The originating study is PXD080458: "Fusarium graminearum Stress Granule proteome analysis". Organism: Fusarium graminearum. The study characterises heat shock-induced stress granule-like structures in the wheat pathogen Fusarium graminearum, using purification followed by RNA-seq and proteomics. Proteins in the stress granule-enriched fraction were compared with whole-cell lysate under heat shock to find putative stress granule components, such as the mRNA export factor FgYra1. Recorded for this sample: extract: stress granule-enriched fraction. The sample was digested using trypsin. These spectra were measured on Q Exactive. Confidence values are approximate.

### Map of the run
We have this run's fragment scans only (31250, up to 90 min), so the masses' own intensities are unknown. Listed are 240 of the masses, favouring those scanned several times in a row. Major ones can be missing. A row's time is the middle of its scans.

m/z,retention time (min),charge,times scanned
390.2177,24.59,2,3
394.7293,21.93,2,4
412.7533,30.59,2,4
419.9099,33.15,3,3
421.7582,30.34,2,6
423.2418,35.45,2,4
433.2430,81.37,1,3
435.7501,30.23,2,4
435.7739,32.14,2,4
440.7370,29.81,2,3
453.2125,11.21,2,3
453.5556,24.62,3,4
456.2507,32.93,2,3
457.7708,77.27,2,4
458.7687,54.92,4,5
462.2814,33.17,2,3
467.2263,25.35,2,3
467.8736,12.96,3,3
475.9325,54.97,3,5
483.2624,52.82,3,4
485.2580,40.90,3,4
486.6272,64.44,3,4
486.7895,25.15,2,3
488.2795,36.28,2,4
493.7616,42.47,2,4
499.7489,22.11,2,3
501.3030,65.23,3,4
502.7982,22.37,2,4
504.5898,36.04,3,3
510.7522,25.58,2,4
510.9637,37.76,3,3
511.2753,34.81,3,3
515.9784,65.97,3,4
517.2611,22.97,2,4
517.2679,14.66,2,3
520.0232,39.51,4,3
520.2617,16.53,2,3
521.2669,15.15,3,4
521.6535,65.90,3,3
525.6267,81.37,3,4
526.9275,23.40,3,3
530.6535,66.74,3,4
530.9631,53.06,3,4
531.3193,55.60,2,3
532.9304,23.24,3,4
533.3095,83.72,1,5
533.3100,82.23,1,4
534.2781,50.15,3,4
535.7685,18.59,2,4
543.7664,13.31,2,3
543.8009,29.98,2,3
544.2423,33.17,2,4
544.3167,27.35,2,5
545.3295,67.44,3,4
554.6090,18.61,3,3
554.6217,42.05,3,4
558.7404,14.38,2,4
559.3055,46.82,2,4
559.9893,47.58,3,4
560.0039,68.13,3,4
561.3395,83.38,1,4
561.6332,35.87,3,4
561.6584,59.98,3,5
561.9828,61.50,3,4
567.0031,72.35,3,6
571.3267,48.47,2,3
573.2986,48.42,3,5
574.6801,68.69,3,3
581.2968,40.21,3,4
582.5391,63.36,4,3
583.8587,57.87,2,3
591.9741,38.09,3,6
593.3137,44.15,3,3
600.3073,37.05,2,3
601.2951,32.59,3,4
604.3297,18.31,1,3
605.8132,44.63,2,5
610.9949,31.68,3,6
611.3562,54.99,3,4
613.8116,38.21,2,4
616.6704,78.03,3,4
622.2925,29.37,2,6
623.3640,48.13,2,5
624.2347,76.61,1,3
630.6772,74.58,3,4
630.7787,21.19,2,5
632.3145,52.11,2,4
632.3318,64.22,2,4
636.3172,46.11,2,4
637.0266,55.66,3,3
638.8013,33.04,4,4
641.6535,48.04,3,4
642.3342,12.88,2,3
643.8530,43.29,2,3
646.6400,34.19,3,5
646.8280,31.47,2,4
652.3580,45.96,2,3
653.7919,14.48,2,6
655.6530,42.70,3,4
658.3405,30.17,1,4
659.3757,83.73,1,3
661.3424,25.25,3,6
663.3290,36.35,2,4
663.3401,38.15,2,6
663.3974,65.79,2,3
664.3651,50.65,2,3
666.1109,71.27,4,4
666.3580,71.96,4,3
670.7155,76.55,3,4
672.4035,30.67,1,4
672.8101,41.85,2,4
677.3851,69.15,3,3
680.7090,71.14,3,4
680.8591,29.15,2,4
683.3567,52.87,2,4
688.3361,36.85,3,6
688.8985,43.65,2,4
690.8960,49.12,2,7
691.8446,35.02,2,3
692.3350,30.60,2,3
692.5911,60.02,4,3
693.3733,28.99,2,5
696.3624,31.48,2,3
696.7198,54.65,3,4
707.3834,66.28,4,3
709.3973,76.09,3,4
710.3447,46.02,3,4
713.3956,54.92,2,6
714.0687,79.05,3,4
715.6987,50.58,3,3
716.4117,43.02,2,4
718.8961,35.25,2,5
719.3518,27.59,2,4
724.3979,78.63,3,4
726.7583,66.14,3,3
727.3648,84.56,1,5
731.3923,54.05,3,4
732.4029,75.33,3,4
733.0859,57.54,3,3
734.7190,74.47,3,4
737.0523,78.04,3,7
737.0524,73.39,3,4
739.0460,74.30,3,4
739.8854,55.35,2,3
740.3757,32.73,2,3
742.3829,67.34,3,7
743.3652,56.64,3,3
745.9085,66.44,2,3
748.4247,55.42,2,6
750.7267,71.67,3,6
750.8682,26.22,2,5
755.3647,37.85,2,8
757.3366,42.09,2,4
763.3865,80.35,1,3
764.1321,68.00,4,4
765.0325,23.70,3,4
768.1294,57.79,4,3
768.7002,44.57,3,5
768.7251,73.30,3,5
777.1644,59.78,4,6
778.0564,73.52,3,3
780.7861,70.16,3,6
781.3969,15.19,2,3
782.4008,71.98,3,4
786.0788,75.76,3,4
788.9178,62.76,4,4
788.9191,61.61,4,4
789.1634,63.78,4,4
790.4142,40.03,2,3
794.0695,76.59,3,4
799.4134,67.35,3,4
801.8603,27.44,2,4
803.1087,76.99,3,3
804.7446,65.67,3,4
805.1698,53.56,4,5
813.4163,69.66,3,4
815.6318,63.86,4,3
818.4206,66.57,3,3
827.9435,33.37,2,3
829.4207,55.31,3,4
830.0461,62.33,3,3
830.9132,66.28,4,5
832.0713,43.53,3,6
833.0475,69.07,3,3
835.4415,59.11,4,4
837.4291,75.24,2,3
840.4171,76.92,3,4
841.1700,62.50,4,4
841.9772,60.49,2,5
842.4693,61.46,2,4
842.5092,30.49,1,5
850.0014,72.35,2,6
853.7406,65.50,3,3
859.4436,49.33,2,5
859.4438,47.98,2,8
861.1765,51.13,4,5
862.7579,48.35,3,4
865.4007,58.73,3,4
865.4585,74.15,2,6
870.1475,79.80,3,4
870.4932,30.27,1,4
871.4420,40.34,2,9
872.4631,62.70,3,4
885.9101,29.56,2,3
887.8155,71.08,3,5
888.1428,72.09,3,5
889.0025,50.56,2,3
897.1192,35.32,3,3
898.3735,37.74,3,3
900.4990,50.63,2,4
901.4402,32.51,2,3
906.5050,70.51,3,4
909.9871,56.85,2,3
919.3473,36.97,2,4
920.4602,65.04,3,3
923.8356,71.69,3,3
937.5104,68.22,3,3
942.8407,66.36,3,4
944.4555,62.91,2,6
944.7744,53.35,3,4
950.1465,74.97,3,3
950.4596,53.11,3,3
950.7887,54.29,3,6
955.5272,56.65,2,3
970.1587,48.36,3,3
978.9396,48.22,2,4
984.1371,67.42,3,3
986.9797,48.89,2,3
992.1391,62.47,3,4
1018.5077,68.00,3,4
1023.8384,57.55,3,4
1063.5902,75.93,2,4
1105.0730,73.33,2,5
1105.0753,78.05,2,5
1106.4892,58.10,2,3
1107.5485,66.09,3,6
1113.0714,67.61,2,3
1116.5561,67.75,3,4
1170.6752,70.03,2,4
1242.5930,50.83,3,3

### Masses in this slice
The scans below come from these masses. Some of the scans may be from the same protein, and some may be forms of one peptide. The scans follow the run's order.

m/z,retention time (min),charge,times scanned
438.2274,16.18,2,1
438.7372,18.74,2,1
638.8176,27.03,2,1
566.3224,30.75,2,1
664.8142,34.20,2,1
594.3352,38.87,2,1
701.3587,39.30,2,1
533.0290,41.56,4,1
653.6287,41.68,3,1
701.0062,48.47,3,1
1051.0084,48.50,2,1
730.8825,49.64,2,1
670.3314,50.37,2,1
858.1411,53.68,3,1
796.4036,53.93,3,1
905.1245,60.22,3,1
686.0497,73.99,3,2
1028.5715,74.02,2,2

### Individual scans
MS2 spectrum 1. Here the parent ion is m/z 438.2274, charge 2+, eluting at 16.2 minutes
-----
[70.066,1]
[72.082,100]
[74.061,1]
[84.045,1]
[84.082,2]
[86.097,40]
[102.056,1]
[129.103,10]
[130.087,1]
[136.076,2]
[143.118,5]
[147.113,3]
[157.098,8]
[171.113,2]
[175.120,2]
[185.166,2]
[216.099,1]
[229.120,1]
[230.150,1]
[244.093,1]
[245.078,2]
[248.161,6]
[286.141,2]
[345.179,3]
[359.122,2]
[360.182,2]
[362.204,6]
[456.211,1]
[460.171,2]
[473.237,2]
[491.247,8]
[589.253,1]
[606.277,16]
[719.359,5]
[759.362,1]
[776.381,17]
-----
Annotation: immonium V = 72.082, immonium T = 74.061, immonium E-H2O = 84.045, immonium K-NH3 = 84.082, immonium L/I = 86.097, immonium E = 102.056, a2 = 129.103, y1-NH3 = 130.087, internal-GI-CO = 143.118, y1 = 147.113, b2 = 157.098, internal-GI = 171.113, internal-NT = 216.099, internal-ID = 229.120, y2-H2O = 230.150, internal-EN = 244.093, internal-DE = 245.078, y2 = 248.161, internal-GID = 286.141, y3-NH3 = 345.179, internal-DEN = 359.122, y6(2+) = 360.182, y3 = 362.204, internal-DENT = 460.171, y4-H2O = 473.237, y4 = 491.247, y5-NH3 = 589.253, y5 = 606.277, y6 = 719.359, y7 = 776.381
Top candidate: VGIDENTK (confident, 99%)

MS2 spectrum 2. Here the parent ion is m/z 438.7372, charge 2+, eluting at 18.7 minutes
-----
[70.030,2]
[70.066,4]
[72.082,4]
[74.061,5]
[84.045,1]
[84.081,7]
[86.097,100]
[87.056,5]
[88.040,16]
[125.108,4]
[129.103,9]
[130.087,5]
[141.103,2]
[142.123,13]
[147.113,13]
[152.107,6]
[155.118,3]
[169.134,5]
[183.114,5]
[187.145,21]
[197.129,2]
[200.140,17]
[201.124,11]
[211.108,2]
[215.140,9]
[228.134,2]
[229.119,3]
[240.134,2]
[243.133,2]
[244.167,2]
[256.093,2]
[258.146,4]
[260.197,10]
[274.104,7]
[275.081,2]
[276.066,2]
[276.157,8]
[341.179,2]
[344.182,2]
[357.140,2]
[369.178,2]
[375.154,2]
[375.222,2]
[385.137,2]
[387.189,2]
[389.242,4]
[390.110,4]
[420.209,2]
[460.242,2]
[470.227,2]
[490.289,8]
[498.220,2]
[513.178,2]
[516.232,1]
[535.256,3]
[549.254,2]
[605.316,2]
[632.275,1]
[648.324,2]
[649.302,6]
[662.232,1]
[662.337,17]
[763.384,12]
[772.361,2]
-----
Annotation: immonium T = 74.061, immonium E-H2O = 84.045, immonium K-NH3 = 84.081, immonium L/I = 86.097, immonium D = 88.040, y1-H2O = 129.103, y1-NH3 = 130.087, y1 = 147.113, a2 = 187.145, b2-H2O = 197.129, b2 = 215.140, internal-LE = 243.133, a3 = 244.167, internal-TGD-H2O = 256.093, y2-H2O = 258.146, internal-TGD = 274.104, y2 = 276.157, internal-TLE = 344.182, b4-H2O = 369.178, internal-TGDT = 375.154, b4 = 387.189, y3 = 389.242, b5-H2O = 470.227, y4 = 490.289, y5 = 605.316, y6 = 662.337, y7 = 763.384
Top candidate: LTGDTLEK (confident, 99%)

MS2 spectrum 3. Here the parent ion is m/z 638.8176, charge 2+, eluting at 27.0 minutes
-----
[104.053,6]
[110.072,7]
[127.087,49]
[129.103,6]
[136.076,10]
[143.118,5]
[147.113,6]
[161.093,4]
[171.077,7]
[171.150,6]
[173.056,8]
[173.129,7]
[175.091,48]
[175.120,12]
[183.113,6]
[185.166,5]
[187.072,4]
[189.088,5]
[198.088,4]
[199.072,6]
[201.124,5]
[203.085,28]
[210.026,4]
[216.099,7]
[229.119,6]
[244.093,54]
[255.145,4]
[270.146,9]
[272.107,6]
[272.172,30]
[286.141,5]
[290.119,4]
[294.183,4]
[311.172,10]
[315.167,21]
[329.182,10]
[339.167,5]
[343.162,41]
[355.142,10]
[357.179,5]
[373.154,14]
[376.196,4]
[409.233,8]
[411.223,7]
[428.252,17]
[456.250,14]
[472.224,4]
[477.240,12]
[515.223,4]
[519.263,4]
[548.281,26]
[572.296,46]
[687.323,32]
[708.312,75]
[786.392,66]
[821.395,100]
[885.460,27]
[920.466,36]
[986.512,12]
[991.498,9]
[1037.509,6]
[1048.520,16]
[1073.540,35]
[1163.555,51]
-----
Annotation: y1 = 175.120, a2 = 201.124, b2 = 229.119, internal-N[Deamidated]GA = 244.093, b3 = 286.141, a4 = 329.182, b4-H2O = 339.167, internal-N[Deamidated]GAV = 343.162, b4 = 357.179, y3 = 376.196, a5 = 428.252, b5 = 456.250, y4 = 477.240, y5 = 548.281, y6 = 708.312, y7 = 821.395, y8 = 920.466, y9 = 991.498, y10 = 1048.520, y11 = 1163.555
Top candidate: IN[Deamidated]GAVIC[Carbamidomethyl]ATNSR (confident, 99%)
Probable co-eluting peptide: AMSTVVDYHPR/2 at m/z 638.31, with b2 = 203.085, y2 = 272.172, b3 = 290.119, y3 = 409.233, y4 = 572.296, y5 = 687.323, y6 = 786.392, y7 = 885.460, y8 = 986.512, y9 = 1073.540

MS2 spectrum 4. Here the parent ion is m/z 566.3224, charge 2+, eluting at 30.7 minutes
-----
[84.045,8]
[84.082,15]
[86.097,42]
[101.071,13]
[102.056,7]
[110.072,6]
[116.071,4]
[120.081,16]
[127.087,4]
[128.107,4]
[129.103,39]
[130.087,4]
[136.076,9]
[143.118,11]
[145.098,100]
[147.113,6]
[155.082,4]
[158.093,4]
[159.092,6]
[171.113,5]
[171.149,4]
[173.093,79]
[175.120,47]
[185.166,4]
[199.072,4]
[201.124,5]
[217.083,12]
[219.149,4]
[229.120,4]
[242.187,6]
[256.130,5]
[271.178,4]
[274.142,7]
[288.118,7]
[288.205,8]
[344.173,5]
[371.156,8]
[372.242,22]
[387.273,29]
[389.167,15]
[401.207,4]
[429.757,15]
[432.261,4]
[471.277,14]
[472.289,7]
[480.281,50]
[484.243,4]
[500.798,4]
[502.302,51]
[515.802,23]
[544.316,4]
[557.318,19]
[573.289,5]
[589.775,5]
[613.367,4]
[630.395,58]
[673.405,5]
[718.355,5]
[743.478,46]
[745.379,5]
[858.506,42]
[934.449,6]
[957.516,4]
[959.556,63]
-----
Annotation: immonium K-NH3 = 84.082, immonium L/I = 86.097, a2 = 145.098, b2-H2O = 155.082, y1-NH3 = 158.093, b2 = 173.093, y1 = 175.120, internal-TD-H2O = 199.072, internal-DL-CO = 201.124, internal-TD = 217.083, internal-DL = 229.120, internal-LK = 242.187, b3-H2O = 256.130, y2-NH3 = 271.178, b3 = 274.142, internal-ATD = 288.118, y2 = 288.205, b4-H2O = 371.156, y6(2+) = 372.242, y3 = 387.273, b4 = 389.167, internal-ATDL = 401.207, y7(2+) = 429.757, y8-H2O(2+) = 471.277, y8(2+) = 480.281, b5-H2O = 484.243, y4 = 502.302, y9(2+) = 515.802, precursor-H2O(2+) = 557.318, y5-NH3 = 613.367, y5 = 630.395, y6 = 743.478, b7 = 745.379, y7 = 858.506, b9 = 957.516, y8 = 959.556
Top candidate: TATDLKDVIR (confident, 99%)

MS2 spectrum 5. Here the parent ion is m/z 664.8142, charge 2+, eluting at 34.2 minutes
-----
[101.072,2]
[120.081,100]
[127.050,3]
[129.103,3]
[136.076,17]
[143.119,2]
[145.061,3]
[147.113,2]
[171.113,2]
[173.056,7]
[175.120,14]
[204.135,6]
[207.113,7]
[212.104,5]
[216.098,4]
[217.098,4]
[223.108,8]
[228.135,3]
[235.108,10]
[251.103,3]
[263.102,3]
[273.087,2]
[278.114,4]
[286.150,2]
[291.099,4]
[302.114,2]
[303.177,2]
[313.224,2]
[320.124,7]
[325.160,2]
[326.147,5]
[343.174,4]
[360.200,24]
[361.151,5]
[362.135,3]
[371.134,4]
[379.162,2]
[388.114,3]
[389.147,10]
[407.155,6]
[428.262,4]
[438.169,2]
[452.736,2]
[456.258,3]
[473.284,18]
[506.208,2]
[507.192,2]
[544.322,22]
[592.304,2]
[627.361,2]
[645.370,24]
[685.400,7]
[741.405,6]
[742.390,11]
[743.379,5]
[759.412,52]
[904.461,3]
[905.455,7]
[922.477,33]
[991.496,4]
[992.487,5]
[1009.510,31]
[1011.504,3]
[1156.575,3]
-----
Annotation: immonium Q = 101.072, immonium F = 120.081, immonium Y = 136.076, internal-LG-CO = 143.119, a2 = 145.061, internal-LG = 171.113, b2 = 173.056, y1 = 175.120, internal-FS-CO = 207.113, internal-NT = 216.098, internal-FS-H2O = 217.098, internal-SY-CO = 223.108, internal-FS = 235.108, internal-SY = 251.103, internal-DF = 263.102, internal-YN = 278.114, y2-NH3 = 286.150, b3-H2O = 302.114, y2 = 303.177, b3 = 320.124, y3-NH3 = 343.174, y3 = 360.200, a4 = 379.162, b4-H2O = 389.147, b4 = 407.155, y8-H2O(2+) = 452.736, y4-NH3 = 456.258, y4 = 473.284, y5 = 544.322, y6-H2O = 627.361, y6 = 645.370, y7-H2O = 741.405, y7-NH3 = 742.390, y7 = 759.412, y8-H2O = 904.461, y8-NH3 = 905.455, y8 = 922.477, y9-H2O = 991.496, y9-NH3 = 992.487, y9 = 1009.510, y10 = 1156.575
Top candidate: GDFSYNTALGQR (confident, 99%)

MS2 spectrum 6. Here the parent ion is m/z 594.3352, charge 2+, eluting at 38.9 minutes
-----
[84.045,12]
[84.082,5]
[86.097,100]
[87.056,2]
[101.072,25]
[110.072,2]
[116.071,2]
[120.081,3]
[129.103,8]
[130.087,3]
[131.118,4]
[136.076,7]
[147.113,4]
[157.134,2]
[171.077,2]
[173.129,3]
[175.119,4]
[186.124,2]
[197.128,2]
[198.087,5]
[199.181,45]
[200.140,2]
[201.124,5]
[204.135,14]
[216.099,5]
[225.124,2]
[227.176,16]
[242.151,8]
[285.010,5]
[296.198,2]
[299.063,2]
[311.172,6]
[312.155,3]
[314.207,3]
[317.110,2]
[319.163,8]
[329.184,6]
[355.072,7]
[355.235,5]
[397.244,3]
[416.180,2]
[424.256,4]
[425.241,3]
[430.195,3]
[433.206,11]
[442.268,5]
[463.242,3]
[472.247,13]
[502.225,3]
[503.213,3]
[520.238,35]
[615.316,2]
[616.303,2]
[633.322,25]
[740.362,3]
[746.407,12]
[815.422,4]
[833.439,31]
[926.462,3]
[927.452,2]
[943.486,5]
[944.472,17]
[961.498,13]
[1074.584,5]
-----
Annotation: immonium Q-NH3 = 84.045, immonium K-NH3 = 84.082, immonium L/I = 86.097, immonium N = 87.056, immonium Q = 101.072, y1-H2O = 129.103, y1-NH3 = 130.087, y1 = 147.113, internal-SL-CO = 173.129, y2-H2O = 186.124, internal-QS-H2O = 198.087, a2 = 199.181, internal-SL = 201.124, y2 = 204.135, internal-QS = 216.099, b2 = 227.176, internal-LQ = 242.151, internal-SLL-H2O = 296.198, internal-LQS-H2O = 311.172, internal-SLL = 314.207, internal-SND = 317.110, y3 = 319.163, internal-LQS = 329.184, b3 = 355.235, y4-NH3 = 416.180, b4-H2O = 424.256, b4-NH3 = 425.241, internal-LSND = 430.195, y4 = 433.206, b4 = 442.268, y9-H2O(2+) = 472.247, y5-H2O = 502.225, y5-NH3 = 503.213, y5 = 520.238, y6-H2O = 615.316, y6 = 633.322, y7 = 746.407, y8-H2O = 815.422, y8 = 833.439, y9-H2O = 943.486, y9-NH3 = 944.472, y9 = 961.498, y10 = 1074.584
Top candidate: ILQSLLSNDGK (confident, 99%)

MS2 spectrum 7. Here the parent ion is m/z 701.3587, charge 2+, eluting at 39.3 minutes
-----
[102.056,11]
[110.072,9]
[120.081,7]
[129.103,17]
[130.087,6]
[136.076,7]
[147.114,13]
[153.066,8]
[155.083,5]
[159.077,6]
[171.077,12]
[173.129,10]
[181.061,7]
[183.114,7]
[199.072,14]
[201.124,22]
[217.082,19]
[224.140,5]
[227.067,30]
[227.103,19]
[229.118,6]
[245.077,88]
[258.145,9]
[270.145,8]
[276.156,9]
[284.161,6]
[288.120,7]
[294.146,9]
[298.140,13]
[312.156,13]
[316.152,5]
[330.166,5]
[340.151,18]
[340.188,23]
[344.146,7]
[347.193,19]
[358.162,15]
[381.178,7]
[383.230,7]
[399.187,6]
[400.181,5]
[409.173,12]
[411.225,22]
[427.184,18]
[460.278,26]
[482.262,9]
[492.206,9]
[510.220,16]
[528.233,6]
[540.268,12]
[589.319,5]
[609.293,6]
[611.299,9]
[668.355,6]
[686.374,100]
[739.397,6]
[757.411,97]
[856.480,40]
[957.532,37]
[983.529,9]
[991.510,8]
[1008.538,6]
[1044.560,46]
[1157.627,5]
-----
Annotation: a1 = 102.056, y1-H2O = 129.103, y1-NH3 = 130.087, y1 = 147.114, internal-LS-CO = 173.129, internal-LS-H2O = 183.114, internal-LS = 201.124, a2 = 217.082, b2-H2O = 227.067, internal-PE = 227.103, internal-DL = 229.118, b2 = 245.077, y2-H2O = 258.145, y2 = 276.156, internal-APE = 298.140, internal-DLS = 316.152, a3 = 330.166, b3-H2O = 340.151, internal-PEL = 340.188, y3 = 347.193, b3 = 358.162, internal-APEL = 411.225, b4-H2O = 427.184, y4 = 460.278, b5-H2O = 528.233, internal-PELAE = 540.268, y5 = 589.319, y6 = 686.374, y7-H2O = 739.397, y7 = 757.411, y8 = 856.480, y9 = 957.532, y10 = 1044.560
Top candidate: EDLSTVAPELAEK (confident, 99%)

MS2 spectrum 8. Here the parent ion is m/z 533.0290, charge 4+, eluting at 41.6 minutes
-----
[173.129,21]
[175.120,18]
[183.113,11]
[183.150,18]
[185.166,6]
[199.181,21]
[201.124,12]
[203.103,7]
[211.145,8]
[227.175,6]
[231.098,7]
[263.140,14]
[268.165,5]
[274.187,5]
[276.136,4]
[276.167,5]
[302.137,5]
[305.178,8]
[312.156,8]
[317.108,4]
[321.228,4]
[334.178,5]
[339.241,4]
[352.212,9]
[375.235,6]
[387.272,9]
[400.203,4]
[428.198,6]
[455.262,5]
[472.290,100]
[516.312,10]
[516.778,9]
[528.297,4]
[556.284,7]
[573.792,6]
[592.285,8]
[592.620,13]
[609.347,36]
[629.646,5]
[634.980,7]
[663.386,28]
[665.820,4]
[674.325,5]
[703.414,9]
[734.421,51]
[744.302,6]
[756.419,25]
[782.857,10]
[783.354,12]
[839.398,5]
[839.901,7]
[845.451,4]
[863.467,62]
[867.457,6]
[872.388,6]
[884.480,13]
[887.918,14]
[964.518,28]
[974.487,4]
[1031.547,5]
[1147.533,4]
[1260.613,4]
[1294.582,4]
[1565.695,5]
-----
Annotation: internal-VT-CO = 173.129, y1 = 175.120, internal-VT-H2O = 183.113, internal-PL-CO = 183.150, a2 = 199.181, internal-VT = 201.124, internal-PL = 211.145, b2 = 227.175, internal-PLG = 268.165, internal-FQ = 276.136, y2 = 276.167, y5(2+) = 305.178, internal-SND = 317.108, internal-LKP = 339.241, y3 = 375.235, internal-PLGC[Carbamidomethyl] = 428.198, y4-NH3 = 455.262, y4 = 472.290, y9(2+) = 573.792, y15(3+) = 592.285, y15(3+) M+1 = 592.620, y5 = 609.347, y16(3+) = 634.980, y11-NH3(2+) = 665.820, y11(2+) = 674.325, y6 = 756.419, y13(2+) = 782.857, y13(2+) M+1 = 783.354, y14(2+) = 839.398, y14(2+) M+1 = 839.901, y7-NH3 = 867.457, y7 = 884.480, y15(2+) = 887.918, y8 = 1031.547, y10 = 1260.613
Top candidate: ILKPLGC[Carbamidomethyl]SNDFQFHPVTR (confident, 99%)

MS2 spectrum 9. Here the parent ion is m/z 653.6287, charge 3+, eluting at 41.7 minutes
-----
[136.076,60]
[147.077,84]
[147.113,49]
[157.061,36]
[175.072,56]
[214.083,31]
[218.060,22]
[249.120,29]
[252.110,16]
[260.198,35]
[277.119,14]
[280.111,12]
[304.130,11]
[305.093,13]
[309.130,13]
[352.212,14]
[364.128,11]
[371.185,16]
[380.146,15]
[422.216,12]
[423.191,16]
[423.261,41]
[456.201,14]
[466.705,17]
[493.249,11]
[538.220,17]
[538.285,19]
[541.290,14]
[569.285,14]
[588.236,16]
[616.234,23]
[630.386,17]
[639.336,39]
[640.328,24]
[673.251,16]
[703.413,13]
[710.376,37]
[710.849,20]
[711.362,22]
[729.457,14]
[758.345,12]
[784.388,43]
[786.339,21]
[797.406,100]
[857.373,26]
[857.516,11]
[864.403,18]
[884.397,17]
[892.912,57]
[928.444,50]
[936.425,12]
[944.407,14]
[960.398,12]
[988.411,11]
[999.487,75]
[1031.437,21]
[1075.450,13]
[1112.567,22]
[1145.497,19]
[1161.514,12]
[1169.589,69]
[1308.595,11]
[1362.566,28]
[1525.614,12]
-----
Annotation: immonium Y = 136.076, a2 = 147.077, y1 = 147.113, b2-H2O = 157.061, b2 = 175.072, b3-H2O = 214.083, internal-GC[Carbamidomethyl] = 218.060, internal-GGH = 252.110, y2 = 260.198, internal-SGC[Carbamidomethyl] = 305.093, internal-GGHG = 309.130, internal-TDY = 380.146, y3 = 423.261, y4 = 538.285, y5 = 639.336, y6 = 710.376, y14(2+) = 710.849, y15(2+) = 784.388, y7 = 797.406, y16(2+) = 864.403, y17-NH3(2+) = 884.397, y17(2+) = 892.912, y8 = 928.444, y18(2+) = 936.425, b10 = 960.398, y9 = 999.487, b11 = 1031.437, y10 = 1112.567, y11 = 1169.589
Top candidate: SSGC[Carbamidomethyl]FGGHGLAMSATDYIK (confident, 99%)

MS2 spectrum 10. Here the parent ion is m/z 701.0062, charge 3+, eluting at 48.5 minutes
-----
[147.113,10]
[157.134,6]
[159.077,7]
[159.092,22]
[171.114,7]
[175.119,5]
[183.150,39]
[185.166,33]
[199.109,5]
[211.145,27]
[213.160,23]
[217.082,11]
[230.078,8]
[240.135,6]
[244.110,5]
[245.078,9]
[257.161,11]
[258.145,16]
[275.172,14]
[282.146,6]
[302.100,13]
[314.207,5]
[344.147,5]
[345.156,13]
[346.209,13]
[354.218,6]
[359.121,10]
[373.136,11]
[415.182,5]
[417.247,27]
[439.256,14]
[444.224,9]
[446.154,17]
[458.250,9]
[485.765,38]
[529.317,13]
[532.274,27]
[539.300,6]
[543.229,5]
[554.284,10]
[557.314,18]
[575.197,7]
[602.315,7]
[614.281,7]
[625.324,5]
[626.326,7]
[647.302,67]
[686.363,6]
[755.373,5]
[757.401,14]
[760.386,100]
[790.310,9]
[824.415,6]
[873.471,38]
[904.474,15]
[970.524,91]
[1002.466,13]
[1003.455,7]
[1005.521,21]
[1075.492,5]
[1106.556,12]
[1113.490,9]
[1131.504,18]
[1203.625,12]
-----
Annotation: y1 = 147.113, internal-TG = 159.077, immonium W = 159.092, internal-PL-CO = 183.150, a2 = 185.166, internal-PL = 211.145, b2 = 213.160, internal-SE = 217.082, internal-ND = 230.078, internal-GW = 244.110, internal-DE = 245.078, y2-H2O = 257.161, y2-NH3 = 258.145, y2 = 275.172, internal-DDA = 302.100, b3 = 314.207, internal-LDD = 344.147, internal-TGW = 345.156, y3 = 346.209, internal-END = 359.121, internal-DDAA = 373.136, internal-LDDA = 415.182, y4 = 417.247, internal-PLLD = 439.256, internal-SEND = 446.154, y9(2+) = 485.765, a5 = 529.317, y5 = 532.274, b5-H2O = 539.300, internal-PLLDD = 554.284, b5 = 557.314, internal-PLLDDA = 625.324, b6-H2O = 626.326, y6 = 647.302, b7-H2O = 755.373, y7 = 760.386, y8 = 873.471, y9 = 970.524, b10-H2O = 1113.490, b10 = 1131.504
Top candidate: VLTGWSENDEPLLDDAAQK (confident, 99%)

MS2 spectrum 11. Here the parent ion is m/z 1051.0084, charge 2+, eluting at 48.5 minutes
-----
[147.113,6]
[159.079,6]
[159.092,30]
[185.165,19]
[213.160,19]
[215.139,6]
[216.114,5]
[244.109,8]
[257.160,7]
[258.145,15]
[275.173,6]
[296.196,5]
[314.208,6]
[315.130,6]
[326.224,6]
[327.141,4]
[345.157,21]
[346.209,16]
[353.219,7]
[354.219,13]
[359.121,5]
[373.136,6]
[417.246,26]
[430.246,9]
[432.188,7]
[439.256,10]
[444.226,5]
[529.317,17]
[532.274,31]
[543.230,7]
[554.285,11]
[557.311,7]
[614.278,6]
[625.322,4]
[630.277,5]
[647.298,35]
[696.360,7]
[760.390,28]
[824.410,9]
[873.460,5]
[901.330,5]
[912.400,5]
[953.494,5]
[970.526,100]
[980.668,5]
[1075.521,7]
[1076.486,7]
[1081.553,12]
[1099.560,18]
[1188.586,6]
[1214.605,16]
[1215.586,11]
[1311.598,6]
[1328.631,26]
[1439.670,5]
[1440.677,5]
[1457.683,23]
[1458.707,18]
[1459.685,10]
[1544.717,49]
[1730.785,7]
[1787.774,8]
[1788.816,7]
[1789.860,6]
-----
Same neutral mass as scan 10, in a different charge state and at about the same time. The peaks in common include scan 10's y2, y3, y4, y5, y6, y7, y8 and y9.
Annotation: y1 = 147.113, immonium W = 159.092, a2 = 185.165, b2 = 213.160, internal-LT = 215.139, internal-GW-CO = 216.114, internal-GW = 244.109, y2-H2O = 257.160, y2-NH3 = 258.145, y2 = 275.173, b3-H2O = 296.196, b3 = 314.208, internal-TGW = 345.157, y3 = 346.209, b4-H2O = 353.219, internal-END = 359.121, internal-DDAA = 373.136, y4 = 417.246, internal-TGWS = 432.188, internal-PLLD = 439.256, a5 = 529.317, y5 = 532.274, internal-PLLDD = 554.285, b5 = 557.311, internal-PLLDDA = 625.322, y6-NH3 = 630.277, y6 = 647.298, y7 = 760.390, y8 = 873.460, y9-NH3 = 953.494, y9 = 970.526, y10-H2O = 1081.553, y10 = 1099.560, y11 = 1214.605, y12-NH3 = 1311.598, y12 = 1328.631, y13-H2O = 1439.670, y13-NH3 = 1440.677, y13 = 1457.683, y14 = 1544.717, y15 = 1730.785
Top candidate: VLTGWSENDEPLLDDAAQK (confident, 99%)

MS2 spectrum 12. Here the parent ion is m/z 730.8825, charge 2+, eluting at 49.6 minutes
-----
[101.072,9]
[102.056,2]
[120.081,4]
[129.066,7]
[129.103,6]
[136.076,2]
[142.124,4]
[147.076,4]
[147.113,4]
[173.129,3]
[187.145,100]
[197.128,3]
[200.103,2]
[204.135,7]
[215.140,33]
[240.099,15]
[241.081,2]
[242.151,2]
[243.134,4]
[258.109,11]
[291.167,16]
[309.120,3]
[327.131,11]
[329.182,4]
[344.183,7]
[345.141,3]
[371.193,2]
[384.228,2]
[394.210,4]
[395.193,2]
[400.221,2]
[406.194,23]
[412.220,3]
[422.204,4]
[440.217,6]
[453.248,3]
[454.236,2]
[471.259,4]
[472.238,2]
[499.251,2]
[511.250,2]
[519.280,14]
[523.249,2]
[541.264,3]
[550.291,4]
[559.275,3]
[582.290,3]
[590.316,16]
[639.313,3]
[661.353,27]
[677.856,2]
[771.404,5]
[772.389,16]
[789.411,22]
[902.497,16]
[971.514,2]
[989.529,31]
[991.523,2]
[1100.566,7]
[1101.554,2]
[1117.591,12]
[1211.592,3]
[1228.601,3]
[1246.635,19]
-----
Annotation: immonium Q = 101.072, immonium E = 102.056, y1-H2O = 129.103, y1 = 147.113, a2 = 187.145, b2-H2O = 197.128, internal-QA = 200.103, y2 = 204.135, b2 = 215.140, internal-EQ-H2O = 240.099, internal-IQ = 242.151, internal-IE = 243.134, internal-EQ = 258.109, y3 = 291.167, internal-EQS-H2O = 327.131, internal-QSI = 329.182, b3 = 344.183, internal-EQS = 345.141, internal-IEQ = 371.193, internal-IQAA = 384.228, internal-SIQA = 400.221, y4 = 406.194, b4 = 472.238, y5 = 519.280, b5-H2O = 541.264, y11-H2O(2+) = 550.291, b5 = 559.275, y6 = 590.316, y7 = 661.353, y8-H2O = 771.404, y8-NH3 = 772.389, y8 = 789.411, y9 = 902.497, y10-H2O = 971.514, y10 = 989.529, y11-NH3 = 1100.566, y11 = 1117.591, y12 = 1246.635
Top candidate: TIEQSIQAAIDSGK (confident, 99%)

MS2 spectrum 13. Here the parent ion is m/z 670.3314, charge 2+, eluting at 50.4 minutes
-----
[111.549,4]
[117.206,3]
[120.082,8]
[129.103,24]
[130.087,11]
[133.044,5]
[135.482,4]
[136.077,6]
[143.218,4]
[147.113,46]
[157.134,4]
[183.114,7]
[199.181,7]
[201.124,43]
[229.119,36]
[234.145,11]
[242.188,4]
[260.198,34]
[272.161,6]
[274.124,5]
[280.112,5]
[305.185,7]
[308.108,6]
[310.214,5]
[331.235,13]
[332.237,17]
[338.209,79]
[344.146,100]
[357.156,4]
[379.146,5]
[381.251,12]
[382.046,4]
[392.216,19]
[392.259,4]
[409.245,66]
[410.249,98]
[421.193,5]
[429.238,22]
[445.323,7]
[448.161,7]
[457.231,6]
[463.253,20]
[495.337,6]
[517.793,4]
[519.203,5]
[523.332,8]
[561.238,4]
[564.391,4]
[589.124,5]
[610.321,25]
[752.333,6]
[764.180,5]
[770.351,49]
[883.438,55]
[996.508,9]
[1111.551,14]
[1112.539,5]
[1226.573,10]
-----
Annotation: immonium F = 120.082, y1-H2O = 129.103, y1-NH3 = 130.087, immonium C(cam) = 133.044, y1 = 147.113, a2 = 201.124, b2 = 229.119, y2 = 234.145, internal-LC[Carbamidomethyl] = 274.124, internal-C[Carbamidomethyl]F-CO = 280.112, y3 = 305.185, internal-C[Carbamidomethyl]F = 308.108, b3 = 344.146, internal-C[Carbamidomethyl]FA = 379.146, y4 = 392.216, internal-LC[Carbamidomethyl]F = 421.193, a4 = 429.238, b4 = 457.231, y5 = 463.253, y6 = 610.321, y7-H2O = 752.333, y7 = 770.351, y8 = 883.438, y10 = 1111.551, y11 = 1226.573
Top candidate: LDDILC[Carbamidomethyl]FASASK (confident, 99%)

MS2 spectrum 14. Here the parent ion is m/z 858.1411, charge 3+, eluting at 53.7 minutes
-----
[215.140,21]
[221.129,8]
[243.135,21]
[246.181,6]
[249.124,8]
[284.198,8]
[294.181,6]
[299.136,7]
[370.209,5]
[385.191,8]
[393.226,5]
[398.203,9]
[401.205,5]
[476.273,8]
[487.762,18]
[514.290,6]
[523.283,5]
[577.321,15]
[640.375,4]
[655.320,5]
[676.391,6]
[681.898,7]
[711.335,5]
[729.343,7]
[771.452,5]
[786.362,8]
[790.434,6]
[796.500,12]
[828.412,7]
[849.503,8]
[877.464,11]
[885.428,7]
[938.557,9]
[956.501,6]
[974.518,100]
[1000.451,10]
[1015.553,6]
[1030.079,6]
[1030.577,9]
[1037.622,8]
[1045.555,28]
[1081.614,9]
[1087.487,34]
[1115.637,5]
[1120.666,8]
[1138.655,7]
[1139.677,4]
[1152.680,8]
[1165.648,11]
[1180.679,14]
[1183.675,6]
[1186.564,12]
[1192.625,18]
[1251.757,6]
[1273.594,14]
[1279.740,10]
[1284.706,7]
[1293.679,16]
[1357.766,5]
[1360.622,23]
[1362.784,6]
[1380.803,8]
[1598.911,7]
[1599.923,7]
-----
Annotation: -
Top candidate: no reliable match

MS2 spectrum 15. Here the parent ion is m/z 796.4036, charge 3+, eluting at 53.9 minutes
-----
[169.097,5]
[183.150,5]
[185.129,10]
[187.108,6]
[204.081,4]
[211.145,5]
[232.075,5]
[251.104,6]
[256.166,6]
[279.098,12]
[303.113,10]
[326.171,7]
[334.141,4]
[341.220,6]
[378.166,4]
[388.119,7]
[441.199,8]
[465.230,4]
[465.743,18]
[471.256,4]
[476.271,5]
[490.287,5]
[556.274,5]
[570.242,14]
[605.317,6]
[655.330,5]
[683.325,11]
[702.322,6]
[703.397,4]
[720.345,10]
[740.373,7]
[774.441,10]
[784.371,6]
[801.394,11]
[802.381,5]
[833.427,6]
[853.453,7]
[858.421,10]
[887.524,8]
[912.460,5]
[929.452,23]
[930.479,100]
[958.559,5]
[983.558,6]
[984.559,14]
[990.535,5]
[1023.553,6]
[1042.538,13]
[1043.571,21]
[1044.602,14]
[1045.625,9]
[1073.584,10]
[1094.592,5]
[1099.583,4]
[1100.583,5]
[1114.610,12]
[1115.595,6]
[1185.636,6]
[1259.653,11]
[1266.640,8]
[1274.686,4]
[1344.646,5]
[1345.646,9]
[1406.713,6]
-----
Annotation: internal-LP-CO = 183.150, internal-C[Carbamidomethyl]A-CO = 204.081, internal-LP = 211.145, internal-C[Carbamidomethyl]A = 232.075, internal-C[Carbamidomethyl]AA = 303.113, internal-PLD = 326.171, internal-VGAI = 341.220, internal-PLDD = 441.199, b9(2+) = 465.230, y8(2+) = 465.743, b4 = 471.256, y4 = 490.287, internal-PLDDE = 570.242, y5 = 605.317, internal-PLDDEI = 683.325, b6 = 702.322, y6 = 720.345, b7-NH3 = 784.371, b7 = 801.394, y7 = 833.427, b8 = 858.421, y8-H2O = 912.460, b9 = 929.452, y8 = 930.479, b10 = 1042.538, y9 = 1043.571, y10 = 1114.610, y11 = 1185.636, b13 = 1344.646
Top candidate: KNDIC[Carbamidomethyl]AVGAIC[Carbamidomethyl]AALPLDDEITK (confident, 99%)
Probable co-eluting peptide: LAAAGDAGIIAIYDMK/2 at m/z 796.92, with b2 = 185.129, b3 = 256.166, y7 = 853.453, y9 = 1023.553, y10 = 1094.592, y12 = 1266.640

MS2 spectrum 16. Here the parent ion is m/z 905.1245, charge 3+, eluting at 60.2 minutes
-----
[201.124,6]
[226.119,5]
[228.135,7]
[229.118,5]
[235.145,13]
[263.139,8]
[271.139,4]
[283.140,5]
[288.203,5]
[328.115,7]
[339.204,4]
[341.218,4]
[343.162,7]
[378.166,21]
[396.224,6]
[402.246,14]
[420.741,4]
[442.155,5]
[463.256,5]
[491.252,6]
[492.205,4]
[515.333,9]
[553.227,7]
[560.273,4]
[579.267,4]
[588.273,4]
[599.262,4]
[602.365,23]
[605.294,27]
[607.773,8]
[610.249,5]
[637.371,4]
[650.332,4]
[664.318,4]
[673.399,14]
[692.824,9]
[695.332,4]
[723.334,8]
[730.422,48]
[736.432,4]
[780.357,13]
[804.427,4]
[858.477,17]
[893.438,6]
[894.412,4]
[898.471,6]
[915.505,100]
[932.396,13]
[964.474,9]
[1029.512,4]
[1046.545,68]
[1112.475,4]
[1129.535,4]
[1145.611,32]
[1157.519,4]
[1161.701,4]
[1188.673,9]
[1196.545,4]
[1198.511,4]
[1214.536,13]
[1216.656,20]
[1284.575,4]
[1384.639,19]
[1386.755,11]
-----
Annotation: internal-SI = 201.124, internal-PQ = 226.119, internal-LN = 228.135, internal-DL = 229.118, a2 = 235.145, b2 = 263.139, internal-PQG = 283.140, y2 = 288.203, internal-PDD = 328.115, internal-INI = 341.218, internal-DLN = 343.162, b3 = 378.166, internal-PQGL = 396.224, y3 = 402.246, y8-H2O(2+) = 420.741, internal-NPDD = 442.155, a4 = 463.256, b4 = 491.252, y4 = 515.333, internal-PDDPQ = 553.227, b5-NH3 = 588.273, y5 = 602.365, b5 = 605.294, internal-PDDPQG = 610.249, y6 = 673.399, y7 = 730.422, y8 = 858.477, y9-NH3 = 898.471, y9 = 915.505, b8 = 932.396, y10-NH3 = 1029.512, y10 = 1046.545, y11 = 1145.611, b10 = 1157.519, b11 = 1214.536, y12 = 1216.656, b13 = 1384.639, y14 = 1386.755
Top candidate: YVDLNPDDPQGLGLAVMGQGASINIR (confident, 99%)

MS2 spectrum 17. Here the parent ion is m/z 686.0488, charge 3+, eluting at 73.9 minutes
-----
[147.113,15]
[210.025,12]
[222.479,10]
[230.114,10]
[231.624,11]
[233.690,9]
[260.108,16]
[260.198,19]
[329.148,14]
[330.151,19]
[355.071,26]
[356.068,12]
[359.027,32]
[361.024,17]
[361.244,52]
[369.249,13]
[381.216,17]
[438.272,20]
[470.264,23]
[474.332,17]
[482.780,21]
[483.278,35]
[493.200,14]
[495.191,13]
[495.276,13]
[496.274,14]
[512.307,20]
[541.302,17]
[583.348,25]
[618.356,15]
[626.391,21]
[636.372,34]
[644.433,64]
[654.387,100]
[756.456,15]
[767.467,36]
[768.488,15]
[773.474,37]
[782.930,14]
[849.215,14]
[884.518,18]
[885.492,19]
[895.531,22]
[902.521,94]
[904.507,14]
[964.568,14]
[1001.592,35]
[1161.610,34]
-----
Annotation: y1 = 147.113, internal-C[Carbamidomethyl]V = 260.108, y2 = 260.198, y3 = 361.244, internal-IAAL = 369.249, b4-H2O = 381.216, internal-PTSIA = 470.264, y4 = 474.332, b5 = 512.307, internal-PTSIAA = 541.302, b6 = 583.348, a7 = 626.391, b7-H2O = 636.372, y6 = 644.433, b7 = 654.387, y7-NH3 = 756.456, b8 = 767.467, y7 = 773.474, y8-H2O = 884.518, y8-NH3 = 885.492, b9 = 895.531, y8 = 902.521, y9 = 1001.592, y10 = 1161.610
Top candidate: LPTSIAALQC[Carbamidomethyl]VEEGLLTLK (confident, 99%)

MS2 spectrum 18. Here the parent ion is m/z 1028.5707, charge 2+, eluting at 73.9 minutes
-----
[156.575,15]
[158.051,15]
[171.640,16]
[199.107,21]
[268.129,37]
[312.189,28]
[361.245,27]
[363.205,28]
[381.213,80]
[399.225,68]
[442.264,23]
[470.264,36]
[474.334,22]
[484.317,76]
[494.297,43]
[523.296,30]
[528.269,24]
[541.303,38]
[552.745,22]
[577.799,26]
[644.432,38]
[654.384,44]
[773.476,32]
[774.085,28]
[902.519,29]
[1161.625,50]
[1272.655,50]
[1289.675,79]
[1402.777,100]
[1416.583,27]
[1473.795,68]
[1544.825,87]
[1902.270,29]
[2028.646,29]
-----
Same neutral mass as scan 17, at another charge and at about the same time. Recurring here: scan 17's b7, y3, y4, y6, y7, y8 and y10.
Annotation: internal-PT = 199.107, b3 = 312.189, y3 = 361.245, b4-H2O = 381.213, b4 = 399.225, internal-PTSIA = 470.264, y4 = 474.334, b5-H2O = 494.297, y6 = 644.432, b7 = 654.384, y7 = 773.476, y8 = 902.519, y10 = 1161.625, y11-NH3 = 1272.655, y11 = 1289.675, y12 = 1402.777, y13 = 1473.795, y14 = 1544.825
Top candidate: LPTSIAALQC[Carbamidomethyl]VEEGLLTLK (confident, 99%)

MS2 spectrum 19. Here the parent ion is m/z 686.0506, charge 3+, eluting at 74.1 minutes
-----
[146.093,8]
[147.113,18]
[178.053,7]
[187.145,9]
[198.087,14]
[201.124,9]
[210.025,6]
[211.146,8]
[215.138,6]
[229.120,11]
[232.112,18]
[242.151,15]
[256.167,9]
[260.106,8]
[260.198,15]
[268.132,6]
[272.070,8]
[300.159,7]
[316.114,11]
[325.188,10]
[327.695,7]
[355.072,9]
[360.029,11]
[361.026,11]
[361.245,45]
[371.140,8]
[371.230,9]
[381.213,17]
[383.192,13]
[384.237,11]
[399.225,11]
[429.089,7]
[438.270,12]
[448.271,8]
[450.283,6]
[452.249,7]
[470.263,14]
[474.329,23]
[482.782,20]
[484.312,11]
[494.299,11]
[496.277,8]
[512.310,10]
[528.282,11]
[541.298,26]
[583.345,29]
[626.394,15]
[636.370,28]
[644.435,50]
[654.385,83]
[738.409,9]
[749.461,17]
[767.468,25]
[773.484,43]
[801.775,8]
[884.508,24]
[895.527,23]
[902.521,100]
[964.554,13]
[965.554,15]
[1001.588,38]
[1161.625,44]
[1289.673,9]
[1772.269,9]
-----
Same neutral mass as scan 18, in a different charge state and at about the same time. The peaks in common include scan 18's b7, y3, y4, y6, y7, y8, y10 and y11.
Annotation: y1 = 147.113, internal-LT-CO = 187.145, internal-SI = 201.124, b2 = 211.146, internal-LT = 215.138, internal-VE = 229.120, internal-C[Carbamidomethyl]V-CO = 232.112, internal-LQ = 242.151, internal-IAA = 256.167, internal-C[Carbamidomethyl]V = 260.106, y2 = 260.198, internal-EGL = 300.159, internal-EEG = 316.114, y3 = 361.245, a4 = 371.230, b4-H2O = 381.213, b4 = 399.225, internal-PTSIA = 470.263, y4 = 474.329, a5 = 484.312, b5-H2O = 494.299, b5 = 512.310, internal-PTSIAA = 541.298, b6 = 583.345, b7-H2O = 636.370, y6 = 644.435, b7 = 654.385, b8-H2O = 749.461, b8 = 767.468, y7 = 773.484, y8-H2O = 884.508, b9 = 895.527, y8 = 902.521, y9 = 1001.588, y10 = 1161.625, y11 = 1289.673
Top candidate: LPTSIAALQC[Carbamidomethyl]VEEGLLTLK (confident, 99%)

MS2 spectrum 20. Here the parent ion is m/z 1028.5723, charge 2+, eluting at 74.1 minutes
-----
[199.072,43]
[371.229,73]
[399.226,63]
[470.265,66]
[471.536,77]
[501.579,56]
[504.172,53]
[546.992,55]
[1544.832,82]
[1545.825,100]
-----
Annotation: a4 = 371.229, b4 = 399.226, internal-PTSIA = 470.265, y14 = 1544.832, y14 M+1 = 1545.825
Top candidate: LPTSIAALQC[Carbamidomethyl]VEEGLLTLK (possible, 60%)

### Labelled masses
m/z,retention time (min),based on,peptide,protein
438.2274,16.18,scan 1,VGIDENTK,Beta-lactamase-related domain-containing protein (A0A2H3GP30)
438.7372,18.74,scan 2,LTGDTLEK,Beta-lactamase-related domain-containing protein (A0A2H3GP30)
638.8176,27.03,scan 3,IN[Deamidated]GAVIC[Carbamidomethyl]ATNSR,Beta-lactamase-related domain-containing protein (A0A2H3GP30)
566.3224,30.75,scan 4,TATDLKDVIR,Beta-lactamase-related domain-containing protein (A0A2H3GP30)
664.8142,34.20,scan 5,GDFSYNTALGQR,Beta-lactamase-related domain-containing protein (A0A2H3GP30)
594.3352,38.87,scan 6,ILQSLLSNDGK,Beta-lactamase-related domain-containing protein (A0A2H3GP30)
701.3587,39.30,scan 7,EDLSTVAPELAEK,Beta-lactamase-related domain-containing protein (A0A2H3GP30)
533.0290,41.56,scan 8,ILKPLGC[Carbamidomethyl]SNDFQFHPVTR,Beta-lactamase-related domain-containing protein (A0A2H3GP30)
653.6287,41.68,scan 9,SSGC[Carbamidomethyl]FGGHGLAMSATDYIK,Beta-lactamase-related domain-containing protein (A0A2H3GP30)
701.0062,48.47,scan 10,VLTGWSENDEPLLDDAAQK,Beta-lactamase-related domain-containing protein (A0A2H3GP30)
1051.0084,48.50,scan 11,VLTGWSENDEPLLDDAAQK,Beta-lactamase-related domain-containing protein (A0A2H3GP30)
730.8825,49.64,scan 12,TIEQSIQAAIDSGK,Beta-lactamase-related domain-containing protein (A0A2H3GP30)
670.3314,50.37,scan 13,LDDILC[Carbamidomethyl]FASASK,Beta-lactamase-related domain-containing protein (A0A2H3GP30)
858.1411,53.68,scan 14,unassigned,-
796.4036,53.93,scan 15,KNDIC[Carbamidomethyl]AVGAIC[Carbamidomethyl]AALPLDDEITK,Beta-lactamase-related domain-containing protein (A0A2H3GP30)
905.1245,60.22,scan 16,YVDLNPDDPQGLGLAVMGQGASINIR,Beta-lactamase-related domain-containing protein (A0A2H3GP30)
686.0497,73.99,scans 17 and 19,LPTSIAALQC[Carbamidomethyl]VEEGLLTLK,Beta-lactamase-related domain-containing protein (A0A2H3GP30)
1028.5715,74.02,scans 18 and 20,LPTSIAALQC[Carbamidomethyl]VEEGLLTLK,Beta-lactamase-related domain-containing protein (A0A2H3GP30)

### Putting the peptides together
- Scans 1, 2, 3, 4, 5, 6, 7, 8, 9, 10, 11, 12, 13, 15, 16, 17, 18 and 19: 15 peptides of Beta-lactamase-related domain-containing protein (FUG_LOCUS18735, A0A2H3GP30, Gibberella zeae). These scans cover residues 4-41, 53-96, 98-116, 187-194, 200-217, 224-279, 316-323 and 361-392 of its 407 residues. Scan 20 may belong here too.